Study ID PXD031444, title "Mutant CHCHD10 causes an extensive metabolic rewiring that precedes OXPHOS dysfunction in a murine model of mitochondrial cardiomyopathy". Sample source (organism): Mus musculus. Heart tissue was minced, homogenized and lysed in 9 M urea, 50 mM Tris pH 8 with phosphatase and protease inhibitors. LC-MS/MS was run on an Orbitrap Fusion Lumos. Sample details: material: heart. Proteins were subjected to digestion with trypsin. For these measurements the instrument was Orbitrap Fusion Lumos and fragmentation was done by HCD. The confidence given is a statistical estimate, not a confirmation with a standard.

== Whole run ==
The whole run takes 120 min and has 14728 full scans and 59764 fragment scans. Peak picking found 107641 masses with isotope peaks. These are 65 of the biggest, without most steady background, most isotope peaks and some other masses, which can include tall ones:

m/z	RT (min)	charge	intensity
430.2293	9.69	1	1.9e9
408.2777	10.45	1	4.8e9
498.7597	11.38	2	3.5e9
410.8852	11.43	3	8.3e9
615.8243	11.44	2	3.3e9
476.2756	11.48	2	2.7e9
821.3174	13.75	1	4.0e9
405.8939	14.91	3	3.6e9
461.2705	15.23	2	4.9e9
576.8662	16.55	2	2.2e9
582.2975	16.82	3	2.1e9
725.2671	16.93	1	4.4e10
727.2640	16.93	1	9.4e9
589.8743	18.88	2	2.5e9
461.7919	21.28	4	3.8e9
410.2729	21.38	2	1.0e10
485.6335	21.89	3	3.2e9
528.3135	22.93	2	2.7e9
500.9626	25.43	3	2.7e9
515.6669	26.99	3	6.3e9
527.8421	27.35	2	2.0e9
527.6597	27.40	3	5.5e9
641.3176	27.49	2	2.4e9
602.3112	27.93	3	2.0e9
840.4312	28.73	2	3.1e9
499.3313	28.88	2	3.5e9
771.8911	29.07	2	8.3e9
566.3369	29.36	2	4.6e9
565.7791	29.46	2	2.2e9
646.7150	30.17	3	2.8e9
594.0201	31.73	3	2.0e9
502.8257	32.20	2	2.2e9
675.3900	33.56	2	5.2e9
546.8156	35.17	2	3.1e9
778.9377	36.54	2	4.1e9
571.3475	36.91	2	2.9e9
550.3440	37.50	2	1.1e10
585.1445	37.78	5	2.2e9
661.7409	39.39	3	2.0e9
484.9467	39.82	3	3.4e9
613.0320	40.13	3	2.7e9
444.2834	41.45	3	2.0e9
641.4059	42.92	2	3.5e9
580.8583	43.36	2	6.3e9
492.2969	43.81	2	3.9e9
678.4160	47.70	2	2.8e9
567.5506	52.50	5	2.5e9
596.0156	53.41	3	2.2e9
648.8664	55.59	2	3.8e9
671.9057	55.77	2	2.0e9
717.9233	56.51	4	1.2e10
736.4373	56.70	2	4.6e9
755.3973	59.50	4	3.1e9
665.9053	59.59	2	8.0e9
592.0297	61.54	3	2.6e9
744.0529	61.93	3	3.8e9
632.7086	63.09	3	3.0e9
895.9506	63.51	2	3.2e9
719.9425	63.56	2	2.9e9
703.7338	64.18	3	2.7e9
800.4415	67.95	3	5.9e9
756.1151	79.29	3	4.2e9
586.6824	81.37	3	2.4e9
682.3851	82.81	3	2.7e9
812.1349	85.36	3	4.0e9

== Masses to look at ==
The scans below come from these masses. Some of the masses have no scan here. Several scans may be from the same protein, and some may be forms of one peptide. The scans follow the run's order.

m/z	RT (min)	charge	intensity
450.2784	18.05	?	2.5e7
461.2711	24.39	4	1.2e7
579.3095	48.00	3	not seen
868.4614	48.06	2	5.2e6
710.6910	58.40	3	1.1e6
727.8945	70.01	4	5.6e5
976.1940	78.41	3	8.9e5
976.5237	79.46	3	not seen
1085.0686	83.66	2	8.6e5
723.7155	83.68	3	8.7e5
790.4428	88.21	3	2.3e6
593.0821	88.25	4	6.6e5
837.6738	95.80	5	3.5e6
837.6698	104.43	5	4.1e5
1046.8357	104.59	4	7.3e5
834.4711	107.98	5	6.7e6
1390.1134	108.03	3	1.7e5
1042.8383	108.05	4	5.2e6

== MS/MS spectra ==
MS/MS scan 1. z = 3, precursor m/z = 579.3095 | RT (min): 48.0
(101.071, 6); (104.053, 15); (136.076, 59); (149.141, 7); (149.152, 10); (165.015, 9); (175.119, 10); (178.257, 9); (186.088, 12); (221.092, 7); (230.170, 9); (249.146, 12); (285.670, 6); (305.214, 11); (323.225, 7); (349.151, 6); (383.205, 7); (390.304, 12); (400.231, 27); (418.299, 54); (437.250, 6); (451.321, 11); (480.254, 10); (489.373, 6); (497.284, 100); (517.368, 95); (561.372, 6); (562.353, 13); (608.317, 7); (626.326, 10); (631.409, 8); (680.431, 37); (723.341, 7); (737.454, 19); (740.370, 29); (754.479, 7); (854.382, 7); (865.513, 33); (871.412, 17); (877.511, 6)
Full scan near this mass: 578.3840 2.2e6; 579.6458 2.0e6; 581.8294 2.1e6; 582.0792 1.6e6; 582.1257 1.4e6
Peptide candidates:
#1 [TMTpro]-LVYGQMNEPPGAR (0.99)
Source protein: ATP synthase F(1) complex catalytic subunit beta, mitochondrial (Atp5f1b, P56480)
Peak assignments: [(497.284, "y5"), (517.368, "b2"), (136.076, "imm Y"), (418.299, "b1"), (680.431, "b3"), (865.513, "b5"), (740.370, "y7"), (400.231, "y4"), (737.454, "b4"), (871.412, "y8"), (104.053, "imm M"), (249.146, "y5++"), (390.304, "a1"), (186.088, "int GQ"), (305.214, "tag ion"), (480.254, "y5-NH3"), (626.326, "y6"), (175.119, "y1"), (723.341, "y7-NH3"), (854.382, "y8-NH3"), (221.092, "int YG"), (383.205, "y4-NH3"), (608.317, "y6-H2O"), (489.373, "a2"), (101.071, "imm Q"), (349.151, "int YGQ")]

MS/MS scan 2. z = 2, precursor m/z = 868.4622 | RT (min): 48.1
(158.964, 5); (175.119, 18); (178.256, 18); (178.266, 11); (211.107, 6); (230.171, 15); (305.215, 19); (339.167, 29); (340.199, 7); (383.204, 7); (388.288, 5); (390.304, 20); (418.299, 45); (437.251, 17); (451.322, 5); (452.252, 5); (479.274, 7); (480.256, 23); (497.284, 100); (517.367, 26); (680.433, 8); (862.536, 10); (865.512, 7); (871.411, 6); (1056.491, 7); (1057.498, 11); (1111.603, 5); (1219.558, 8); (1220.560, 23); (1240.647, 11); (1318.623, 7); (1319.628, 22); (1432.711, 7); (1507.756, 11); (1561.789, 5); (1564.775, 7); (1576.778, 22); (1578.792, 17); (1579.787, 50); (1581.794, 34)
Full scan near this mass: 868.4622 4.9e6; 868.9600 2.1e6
Same neutral mass as scan 1, at another charge and at about the same time. Shared peaks include scan 1's b1, b2, b3, b5, y1, y5 and y8.
Peptide candidates:
#1 [TMTpro]-LVYGQMNEPPGAR (0.99)
Source protein: ATP synthase F(1) complex catalytic subunit beta, mitochondrial (Atp5f1b, P56480)
Peak assignments: [(497.284, "y5"), (418.299, "b1"), (517.367, "b2"), (480.256, "y5-NH3"), (390.304, "a1"), (305.215, "tag ion"), (175.119, "y1"), (680.433, "b3"), (1219.558, "y11"), (1056.491, "y10"), (1318.623, "y12"), (383.204, "y4-NH3"), (865.512, "b5"), (871.411, "y8"), (1561.789, "b12")]

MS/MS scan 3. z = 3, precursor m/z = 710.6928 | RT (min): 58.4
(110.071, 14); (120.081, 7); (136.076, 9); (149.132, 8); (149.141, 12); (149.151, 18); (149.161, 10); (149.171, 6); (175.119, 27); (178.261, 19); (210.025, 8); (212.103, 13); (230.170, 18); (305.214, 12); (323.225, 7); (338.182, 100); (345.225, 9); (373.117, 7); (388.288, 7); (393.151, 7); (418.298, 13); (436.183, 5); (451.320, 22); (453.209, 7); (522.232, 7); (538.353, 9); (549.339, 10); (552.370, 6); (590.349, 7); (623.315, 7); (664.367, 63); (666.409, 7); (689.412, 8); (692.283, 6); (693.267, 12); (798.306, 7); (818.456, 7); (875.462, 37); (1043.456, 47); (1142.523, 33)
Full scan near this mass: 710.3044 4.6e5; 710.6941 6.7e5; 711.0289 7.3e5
Peptide candidates:
#1 [TMTpro]-IMDPNIVGN[Ammonia-loss]EHYDVAR (0.70)
Source protein: ATP synthase F(1) complex catalytic subunit beta, mitochondrial (Atp5f1b, P56480), if the peptide is right
Peak assignments: [(664.367, "b3"), (1043.456, "y9"), (875.462, "b5"), (1142.523, "y10"), (175.119, "y1"), (110.071, "imm H"), (418.298, "b1"), (212.103, "int PN"), (305.214, "tag ion"), (549.339, "b2"), (345.225, "y3"), (136.076, "imm Y"), (623.315, "y5"), (522.232, "y9++")]

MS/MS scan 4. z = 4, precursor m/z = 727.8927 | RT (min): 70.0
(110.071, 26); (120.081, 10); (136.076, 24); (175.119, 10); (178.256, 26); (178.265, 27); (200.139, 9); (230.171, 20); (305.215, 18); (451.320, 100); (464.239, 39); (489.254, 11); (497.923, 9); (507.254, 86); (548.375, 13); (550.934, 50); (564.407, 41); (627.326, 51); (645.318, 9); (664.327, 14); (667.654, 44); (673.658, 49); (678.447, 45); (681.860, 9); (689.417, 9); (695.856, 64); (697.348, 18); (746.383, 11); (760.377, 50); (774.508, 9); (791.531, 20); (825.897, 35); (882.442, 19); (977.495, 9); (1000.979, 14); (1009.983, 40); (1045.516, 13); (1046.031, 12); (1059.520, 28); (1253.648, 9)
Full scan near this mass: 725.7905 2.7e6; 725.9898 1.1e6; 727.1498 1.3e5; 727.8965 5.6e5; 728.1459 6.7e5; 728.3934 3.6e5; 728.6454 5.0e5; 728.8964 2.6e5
Peptide candidates:
#1 [TMTpro]-TREGNDLYHEMIES[Dehydrated]GVINLK[TMTpro] (0.45)
#2 [TMTpro]-TREGNDLYHEMIE[Dehydrated]SGVINLK[TMTpro] (0.45)
Source protein: ATP synthase F(1) complex catalytic subunit beta, mitochondrial (Atp5f1b, P56480)
Peak assignments (best match): [(451.320, "y1"), (507.254, "b10+++"), (695.856, "b9++"), (627.326, "b8++"), (760.377, "b10++"), (550.934, "b11+++"), (673.658, "b15+++"), (678.447, "y3"), (564.407, "y2"), (1009.983, "b15++"), (464.239, "b9+++"), (825.897, "b11++"), (1059.520, "b16++"), (110.071, "imm H"), (136.076, "imm Y"), (791.531, "y4"), (882.442, "b12++"), (305.215, "tag ion"), (1000.979, "b15-H2O++"), (489.254, "b6++"), (1253.648, "b8"), (774.508, "y4-NH3"), (977.495, "b6")]

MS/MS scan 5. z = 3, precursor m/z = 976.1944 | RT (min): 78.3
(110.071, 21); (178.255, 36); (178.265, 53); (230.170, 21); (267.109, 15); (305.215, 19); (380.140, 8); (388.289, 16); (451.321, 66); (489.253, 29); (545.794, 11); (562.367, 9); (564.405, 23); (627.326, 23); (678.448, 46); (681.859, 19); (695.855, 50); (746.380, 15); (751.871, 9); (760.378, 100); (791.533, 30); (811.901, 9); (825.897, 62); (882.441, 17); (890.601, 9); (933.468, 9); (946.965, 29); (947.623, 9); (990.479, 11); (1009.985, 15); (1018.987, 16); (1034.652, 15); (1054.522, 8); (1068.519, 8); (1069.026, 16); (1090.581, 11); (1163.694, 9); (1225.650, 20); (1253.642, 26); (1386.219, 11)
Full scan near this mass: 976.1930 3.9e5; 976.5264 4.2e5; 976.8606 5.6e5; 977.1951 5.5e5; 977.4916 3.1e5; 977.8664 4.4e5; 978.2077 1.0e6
Peptide candidates:
#1 [TMTpro]-TREGNDLYHEMIESGVINLK[TMTpro] (0.99)
Source protein: ATP synthase F(1) complex catalytic subunit beta, mitochondrial (Atp5f1b, P56480)
Peak assignments: [(760.378, "b10++"), (451.321, "y1"), (825.897, "b11++"), (695.855, "b9++"), (678.448, "y3"), (791.533, "y4"), (489.253, "b6++"), (946.965, "b13++"), (1253.642, "b8"), (627.326, "b8++"), (564.405, "y2"), (110.071, "imm H"), (1225.650, "a8"), (305.215, "tag ion"), (882.441, "b12++"), (1018.987, "b15++"), (1069.026, "b16++ M+1"), (1009.985, "b15-H2O++"), (267.109, "int HE"), (1034.652, "y7"), (1090.581, "b7"), (990.479, "b14++"), (545.794, "b7++"), (947.623, "y6"), (1163.694, "y8"), (562.367, "b2"), (751.871, "b10-NH3++"), (890.601, "y5"), (1068.519, "b16++")]

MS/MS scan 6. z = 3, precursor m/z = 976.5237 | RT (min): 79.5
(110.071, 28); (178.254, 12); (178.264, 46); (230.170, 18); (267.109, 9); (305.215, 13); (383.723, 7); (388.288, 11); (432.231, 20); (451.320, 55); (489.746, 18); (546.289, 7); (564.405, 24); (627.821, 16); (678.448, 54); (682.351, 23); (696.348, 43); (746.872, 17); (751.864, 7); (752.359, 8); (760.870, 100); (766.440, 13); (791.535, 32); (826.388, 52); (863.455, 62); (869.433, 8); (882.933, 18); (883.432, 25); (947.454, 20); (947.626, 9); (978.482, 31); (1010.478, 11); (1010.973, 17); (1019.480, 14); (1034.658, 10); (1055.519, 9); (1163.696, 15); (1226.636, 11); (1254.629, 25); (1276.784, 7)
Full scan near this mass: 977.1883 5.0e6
Against scan 5, this peptide measures about 0.99 Da heavier. Shared peaks include scan 5's y1, y2, y3, y4, y6, y7 and y8. Shifted by that mass, divided by the ion's charge: that scan's b6++ to 489.746, b7++ to 546.289, b8 to 1254.629, b8++ to 627.821, b9++ to 696.348.
Peptide candidates:
#1 [TMTpro]-TREGN[Deamidated]DLYHEMIESGVINLK[TMTpro] (0.98)
Source protein: ATP synthase F(1) complex catalytic subunit beta, mitochondrial (Atp5f1b, P56480)
Peak assignments: [(760.870, "b10++"), (863.455, "b5"), (451.320, "y1"), (678.448, "y3"), (826.388, "b11++"), (696.348, "b9++"), (791.535, "y4"), (978.482, "b6"), (110.071, "imm H"), (1254.629, "b8"), (883.432, "b12++ M+1"), (564.405, "y2"), (432.231, "b5++"), (947.454, "b13++"), (882.933, "b12++"), (489.746, "b6++"), (1010.973, "b15-NH3++"), (627.821, "b8++"), (1163.696, "y8"), (1019.480, "b15++"), (305.215, "tag ion"), (1226.636, "a8"), (1010.478, "b15-H2O++"), (1034.658, "y7"), (947.626, "y6"), (267.109, "int HE"), (752.359, "b10-NH3++"), (546.289, "b7++"), (751.864, "b10-H2O++"), (1276.784, "y9")]

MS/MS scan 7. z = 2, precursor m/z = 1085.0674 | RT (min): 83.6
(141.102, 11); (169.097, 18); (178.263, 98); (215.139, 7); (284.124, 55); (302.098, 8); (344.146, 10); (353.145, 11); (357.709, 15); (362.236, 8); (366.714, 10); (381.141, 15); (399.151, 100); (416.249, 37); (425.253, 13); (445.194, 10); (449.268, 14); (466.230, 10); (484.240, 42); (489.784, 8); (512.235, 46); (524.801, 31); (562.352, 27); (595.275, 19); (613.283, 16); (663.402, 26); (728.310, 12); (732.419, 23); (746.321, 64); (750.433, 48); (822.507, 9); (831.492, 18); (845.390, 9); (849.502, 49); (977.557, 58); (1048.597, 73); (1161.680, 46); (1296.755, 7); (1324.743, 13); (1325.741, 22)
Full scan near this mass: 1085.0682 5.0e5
Peptide candidates:
#1 [TMTpro]-GSITSVQAIYVPADDLTD (0.99)
Source protein: ATP synthase F(1) complex catalytic subunit beta, mitochondrial (Atp5f1b, P56480)
Peak assignments: [(399.151, "int PADD"), (1048.597, "b8"), (746.321, "y7"), (977.557, "b7"), (284.124, "int PAD"), (849.502, "b6"), (750.433, "b5"), (1161.680, "b9"), (512.235, "int PADDL"), (562.352, "b3"), (663.402, "b4"), (732.419, "b5-H2O"), (831.492, "b6-H2O"), (169.097, "int PA"), (613.283, "int PADDLT"), (449.268, "b2"), (1324.743, "b10"), (728.310, "y7-H2O"), (141.102, "int PA-CO"), (445.194, "y4-H2O"), (344.146, "int DDL"), (845.390, "y8"), (302.098, "int ADD"), (362.236, "b1"), (1296.755, "a10"), (215.139, "int IT")]

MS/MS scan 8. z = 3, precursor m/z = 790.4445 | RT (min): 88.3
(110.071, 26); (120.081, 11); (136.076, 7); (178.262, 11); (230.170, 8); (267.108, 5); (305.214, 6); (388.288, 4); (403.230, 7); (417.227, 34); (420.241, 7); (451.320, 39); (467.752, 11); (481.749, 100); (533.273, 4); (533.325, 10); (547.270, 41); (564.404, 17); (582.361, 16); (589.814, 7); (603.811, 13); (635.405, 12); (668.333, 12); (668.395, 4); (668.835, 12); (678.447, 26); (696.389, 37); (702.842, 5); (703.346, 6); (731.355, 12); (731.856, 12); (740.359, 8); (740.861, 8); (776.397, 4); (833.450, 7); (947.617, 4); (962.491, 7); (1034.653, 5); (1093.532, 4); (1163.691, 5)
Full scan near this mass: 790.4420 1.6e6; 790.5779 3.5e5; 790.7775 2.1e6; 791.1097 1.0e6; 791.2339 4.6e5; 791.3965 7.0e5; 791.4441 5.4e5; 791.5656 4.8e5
Relative to scan 5, this peptide measures about 557.25 Da lighter. Shared peaks include scan 5's y1, y2, y3, y6, y7 and y8. Moved by the same mass, divided by the ion's charge: that scan's b7 to 533.325 (b2 here), b8 to 696.389 (b3 here), b9++ to 417.227 (b4++ here), b10++ to 481.749 (b5++ here), b11++ to 547.270 (b6++ here).
Peptide candidates:
#1 [TMTpro]-DLYHEMIESGVINLK[TMTpro] (0.99)
Source protein: ATP synthase F(1) complex catalytic subunit beta, mitochondrial (Atp5f1b, P56480)
Peak assignments: [(481.749, "b5++"), (547.270, "b6++"), (451.320, "y1"), (696.389, "b3"), (417.227, "b4++"), (678.447, "y3"), (110.071, "imm H"), (564.404, "y2"), (603.811, "b7++"), (731.856, "b10-H2O++ M+1"), (731.355, "b10-H2O++"), (668.835, "b8++ M+1"), (668.333, "b8++"), (533.325, "b2"), (740.861, "b10++ M+1"), (740.359, "b10++"), (420.241, "b1"), (833.450, "b4"), (962.491, "b5"), (136.076, "imm Y"), (703.346, "b9-H2O++ M+1"), (305.214, "tag ion"), (267.108, "int HE"), (1163.691, "y8"), (1034.653, "y7"), (702.842, "b9-H2O++"), (1093.532, "b6"), (668.395, "a3"), (947.617, "y6")]

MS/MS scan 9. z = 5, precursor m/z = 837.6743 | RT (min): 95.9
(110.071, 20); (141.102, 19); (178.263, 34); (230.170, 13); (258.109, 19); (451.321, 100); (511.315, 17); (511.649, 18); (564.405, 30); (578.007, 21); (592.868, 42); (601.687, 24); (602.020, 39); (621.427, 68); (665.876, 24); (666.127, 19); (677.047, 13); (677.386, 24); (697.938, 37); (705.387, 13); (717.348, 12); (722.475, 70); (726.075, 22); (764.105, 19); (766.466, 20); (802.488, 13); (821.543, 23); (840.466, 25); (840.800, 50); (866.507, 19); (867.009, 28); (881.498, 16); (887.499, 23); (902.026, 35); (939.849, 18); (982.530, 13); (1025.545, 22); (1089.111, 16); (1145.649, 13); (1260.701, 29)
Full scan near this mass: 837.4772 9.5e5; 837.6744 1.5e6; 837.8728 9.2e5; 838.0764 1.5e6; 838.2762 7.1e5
Peptide candidates:
#1 [TMTpro]-TK[TMTpro]QFAPIHAEAPEFIEM[Oxidation]SVEQEILVTGIK[TMTpro] (0.90)
Source protein: ATP synthase F(1) complex catalytic subunit beta, mitochondrial (Atp5f1b, P56480)
Peak assignments: [(451.321, "y1"), (722.475, "y4"), (621.427, "y3"), (592.868, "b5++"), (602.020, "b11+++ M+1"), (697.938, "b7++"), (902.026, "b11++"), (564.405, "y2"), (867.009, "b10++ M+1"), (677.386, "b13+++ M+1"), (601.687, "b11+++"), (821.543, "y5"), (726.075, "b14+++"), (578.007, "b10+++"), (766.466, "b8++"), (110.071, "imm H"), (258.109, "int EQ"), (866.507, "b10++"), (511.649, "b8+++ M+1"), (511.315, "b8+++"), (677.047, "b13+++")]

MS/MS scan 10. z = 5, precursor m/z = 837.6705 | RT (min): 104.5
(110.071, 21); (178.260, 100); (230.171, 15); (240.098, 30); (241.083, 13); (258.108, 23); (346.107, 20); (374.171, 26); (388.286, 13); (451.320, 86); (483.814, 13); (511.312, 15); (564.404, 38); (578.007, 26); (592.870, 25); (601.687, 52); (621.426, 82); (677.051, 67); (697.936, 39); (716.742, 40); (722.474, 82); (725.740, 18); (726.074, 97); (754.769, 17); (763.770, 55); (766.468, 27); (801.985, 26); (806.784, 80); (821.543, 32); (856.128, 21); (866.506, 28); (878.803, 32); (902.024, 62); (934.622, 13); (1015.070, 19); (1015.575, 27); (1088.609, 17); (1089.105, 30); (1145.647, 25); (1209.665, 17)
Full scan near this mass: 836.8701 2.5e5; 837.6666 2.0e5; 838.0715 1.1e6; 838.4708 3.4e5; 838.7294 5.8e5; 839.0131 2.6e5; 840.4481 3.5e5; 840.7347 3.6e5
Same precursor as scan 9, but 9 min later. The peaks in common include that scan's b11+++, b13+++, b14+++, y1, y2, y3, y4 and y5.
Peptide candidates:
#1 [TMTpro]-TK[TMTpro]QFAPIHAEAPEFIEM[Oxidation]SVEQEILVTGIK[TMTpro] (0.99)
Source protein: ATP synthase F(1) complex catalytic subunit beta, mitochondrial (Atp5f1b, P56480)
Peak assignments: [(726.074, "b14+++"), (451.320, "y1"), (621.426, "y3"), (722.474, "y4"), (806.784, "b16+++"), (677.051, "b13+++"), (902.024, "b11++"), (763.770, "b15+++"), (601.687, "b11+++"), (697.936, "b7++"), (564.404, "y2"), (821.543, "y5"), (1089.105, "b14++ M+1"), (240.098, "int EQ-H2O"), (866.506, "b10++"), (1015.575, "b13++ M+1"), (766.468, "b8++"), (374.171, "int PEF"), (801.985, "b9++"), (578.007, "b10+++"), (592.870, "b5++"), (258.108, "int EQ"), (110.071, "imm H"), (1015.070, "b13++"), (1088.609, "b14++"), (1209.665, "b16++"), (511.312, "b8+++"), (483.814, "b3++"), (934.622, "y6")]

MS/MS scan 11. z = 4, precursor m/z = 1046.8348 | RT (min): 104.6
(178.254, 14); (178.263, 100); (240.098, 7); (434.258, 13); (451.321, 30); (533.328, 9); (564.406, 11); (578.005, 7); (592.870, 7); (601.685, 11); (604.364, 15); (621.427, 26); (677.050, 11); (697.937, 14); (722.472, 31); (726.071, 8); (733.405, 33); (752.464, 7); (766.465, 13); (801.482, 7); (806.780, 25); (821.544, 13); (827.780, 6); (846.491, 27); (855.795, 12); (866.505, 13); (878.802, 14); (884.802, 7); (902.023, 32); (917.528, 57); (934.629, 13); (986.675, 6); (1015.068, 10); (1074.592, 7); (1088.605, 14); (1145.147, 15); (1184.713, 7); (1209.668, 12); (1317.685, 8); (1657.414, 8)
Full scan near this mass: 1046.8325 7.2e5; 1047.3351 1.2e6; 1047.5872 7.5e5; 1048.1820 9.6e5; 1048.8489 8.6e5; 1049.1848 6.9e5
The same neutral mass as scan 10, at another charge and at about the same time. The peaks in common include scan 10's b16++, b16+++, y1, y2, y3, y4, y5 and y6.
Peptide candidates:
#1 [TMTpro]-TK[TMTpro]QFAPIHAEAPEFIEM[Oxidation]SVEQEILVTGIK[TMTpro] (0.99)
Source protein: ATP synthase F(1) complex catalytic subunit beta, mitochondrial (Atp5f1b, P56480)
Peak assignments: [(902.023, "b11++"), (722.472, "y4"), (451.321, "y1"), (621.427, "y3"), (806.780, "b16+++"), (1145.147, "b15++"), (697.937, "b7++"), (1088.605, "b14++"), (866.505, "b10++"), (821.544, "y5"), (766.465, "b8++"), (934.629, "y6"), (1209.668, "b16++"), (855.795, "b17+++"), (564.406, "y2"), (677.050, "b13+++"), (601.685, "b11+++"), (1015.068, "b13++"), (726.071, "b14+++"), (1317.685, "b18-H2O++"), (592.870, "b5++"), (884.802, "b18+++"), (1184.713, "b5"), (801.482, "y12-H2O++"), (578.005, "b10+++")]

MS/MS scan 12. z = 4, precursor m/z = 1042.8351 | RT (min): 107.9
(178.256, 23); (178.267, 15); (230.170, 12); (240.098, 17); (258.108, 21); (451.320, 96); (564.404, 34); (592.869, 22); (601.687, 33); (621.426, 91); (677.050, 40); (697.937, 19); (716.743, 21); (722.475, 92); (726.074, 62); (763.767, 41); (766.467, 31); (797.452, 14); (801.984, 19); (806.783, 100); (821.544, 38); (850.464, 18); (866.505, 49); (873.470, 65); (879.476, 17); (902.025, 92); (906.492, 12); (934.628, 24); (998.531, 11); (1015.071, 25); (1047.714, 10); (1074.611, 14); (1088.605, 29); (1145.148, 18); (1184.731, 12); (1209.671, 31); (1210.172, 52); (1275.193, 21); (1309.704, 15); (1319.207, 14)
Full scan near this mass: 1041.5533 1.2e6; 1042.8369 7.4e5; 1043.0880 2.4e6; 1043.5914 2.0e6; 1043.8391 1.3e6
Relative to scan 11, this peptide measures about 16.00 Da lighter. Shared peaks include scan 11's b16++, b16+++, y1, y2, y3, y4, y5 and y6. Shifted by that mass, divided by the ion's charge: that scan's b17+++ to 850.464, b18+++ to 879.476.
Peptide candidates:
#1 [TMTpro]-TK[TMTpro]QFAPIHAEAPEFIEMSVEQEILVTGIK[TMTpro] (0.99)
Source protein: ATP synthase F(1) complex catalytic subunit beta, mitochondrial (Atp5f1b, P56480)
Peak assignments: [(806.783, "b16+++"), (451.320, "y1"), (722.475, "y4"), (902.025, "b11++"), (621.426, "y3"), (726.074, "b14+++"), (1210.172, "b16++ M+1"), (866.505, "b10++"), (763.767, "b15+++"), (677.050, "b13+++"), (821.544, "y5"), (564.404, "y2"), (601.687, "b11+++"), (1209.671, "b16++"), (766.467, "b8++"), (1088.605, "b14++"), (1015.071, "b13++"), (934.628, "y6"), (592.869, "b5++"), (1275.193, "b17++"), (258.108, "int EQ"), (697.937, "b7++"), (801.984, "b9++"), (850.464, "b17+++"), (1145.148, "b15++"), (879.476, "b18+++"), (240.098, "int EQ-H2O"), (1309.704, "b18-H2O++"), (1319.207, "y21++"), (1184.731, "b5"), (1047.714, "y7")]

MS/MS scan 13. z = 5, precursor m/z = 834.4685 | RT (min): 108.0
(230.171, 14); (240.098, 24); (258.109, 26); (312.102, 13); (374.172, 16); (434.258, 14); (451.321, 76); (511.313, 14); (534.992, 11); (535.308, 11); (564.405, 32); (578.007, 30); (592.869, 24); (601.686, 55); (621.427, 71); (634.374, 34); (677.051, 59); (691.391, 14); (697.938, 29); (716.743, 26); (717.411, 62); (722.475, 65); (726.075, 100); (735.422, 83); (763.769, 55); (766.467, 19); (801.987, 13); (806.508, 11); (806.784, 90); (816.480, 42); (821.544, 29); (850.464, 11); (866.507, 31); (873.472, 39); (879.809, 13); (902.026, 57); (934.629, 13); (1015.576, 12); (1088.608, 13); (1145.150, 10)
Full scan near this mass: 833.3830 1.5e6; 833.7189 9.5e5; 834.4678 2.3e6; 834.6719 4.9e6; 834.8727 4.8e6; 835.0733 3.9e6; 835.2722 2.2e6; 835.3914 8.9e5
The same neutral mass as scan 12, at another charge and at about the same time. Recurring here: that scan's b16+++, b17+++, y1, y2, y3, y4, y5 and y6.
Peptide candidates:
#1 [TMTpro]-TK[TMTpro]QFAPIHAEAPEFIEMSVEQEILVTGIK[TMTpro] (0.99)
Source protein: ATP synthase F(1) complex catalytic subunit beta, mitochondrial (Atp5f1b, P56480)
Peak assignments: [(726.075, "b14+++"), (806.784, "b16+++"), (451.321, "y1"), (621.427, "y3"), (722.475, "y4"), (677.051, "b13+++"), (902.026, "b11++"), (601.686, "b11+++"), (763.769, "b15+++"), (564.405, "y2"), (866.507, "b10++"), (578.007, "b10+++"), (697.938, "b7++"), (821.544, "y5"), (258.109, "int EQ"), (592.869, "b5++"), (240.098, "int EQ-H2O"), (766.467, "b8++"), (374.172, "int PEF"), (511.313, "b8+++"), (934.629, "y6"), (1088.608, "b14++"), (801.987, "b9++"), (850.464, "b17+++"), (534.992, "b9+++"), (1145.150, "b15++")]

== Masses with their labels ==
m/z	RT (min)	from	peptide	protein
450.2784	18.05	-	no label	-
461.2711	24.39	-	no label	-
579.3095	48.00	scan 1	[TMTpro]-LVYGQMNEPPGAR	Atp5f1b
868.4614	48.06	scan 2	[TMTpro]-LVYGQMNEPPGAR	Atp5f1b
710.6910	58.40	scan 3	[TMTpro]-IMDPNIVGN[Ammonia-loss]EHYDVAR (uncertain)	Atp5f1b, if the peptide is right
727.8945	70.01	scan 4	[TMTpro]-TREGNDLYHEMIES[Dehydrated]GVINLK[TMTpro] (site uncertain)	Atp5f1b
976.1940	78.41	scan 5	[TMTpro]-TREGNDLYHEMIESGVINLK[TMTpro]	Atp5f1b
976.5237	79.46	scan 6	[TMTpro]-TREGN[Deamidated]DLYHEMIESGVINLK[TMTpro]	Atp5f1b
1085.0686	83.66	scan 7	[TMTpro]-GSITSVQAIYVPADDLTD	Atp5f1b
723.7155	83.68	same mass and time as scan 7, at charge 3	[TMTpro]-GSITSVQAIYVPADDLTD	Atp5f1b
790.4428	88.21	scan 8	[TMTpro]-DLYHEMIESGVINLK[TMTpro]	Atp5f1b
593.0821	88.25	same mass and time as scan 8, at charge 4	[TMTpro]-DLYHEMIESGVINLK[TMTpro]	Atp5f1b
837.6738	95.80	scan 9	[TMTpro]-TK[TMTpro]QFAPIHAEAPEFIEM[Oxidation]SVEQEILVTGIK[TMTpro]	Atp5f1b
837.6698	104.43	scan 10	[TMTpro]-TK[TMTpro]QFAPIHAEAPEFIEM[Oxidation]SVEQEILVTGIK[TMTpro]	Atp5f1b
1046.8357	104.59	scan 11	[TMTpro]-TK[TMTpro]QFAPIHAEAPEFIEM[Oxidation]SVEQEILVTGIK[TMTpro]	Atp5f1b
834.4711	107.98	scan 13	[TMTpro]-TK[TMTpro]QFAPIHAEAPEFIEMSVEQEILVTGIK[TMTpro]	Atp5f1b
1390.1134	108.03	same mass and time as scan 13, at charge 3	[TMTpro]-TK[TMTpro]QFAPIHAEAPEFIEMSVEQEILVTGIK[TMTpro]	Atp5f1b
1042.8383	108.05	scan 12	[TMTpro]-TK[TMTpro]QFAPIHAEAPEFIEMSVEQEILVTGIK[TMTpro]	Atp5f1b

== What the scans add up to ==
- Scans 1, 2, 4, 5, 6, 7, 8, 9, 10, 11, 12 and 13: 5 peptides of ATP synthase F(1) complex catalytic subunit beta, mitochondrial (Atp5f1b, P56480). These scans cover residues 160-188, 240-259, 267-279 and 352-369 of its 529 residues. Scan 3 may belong here too.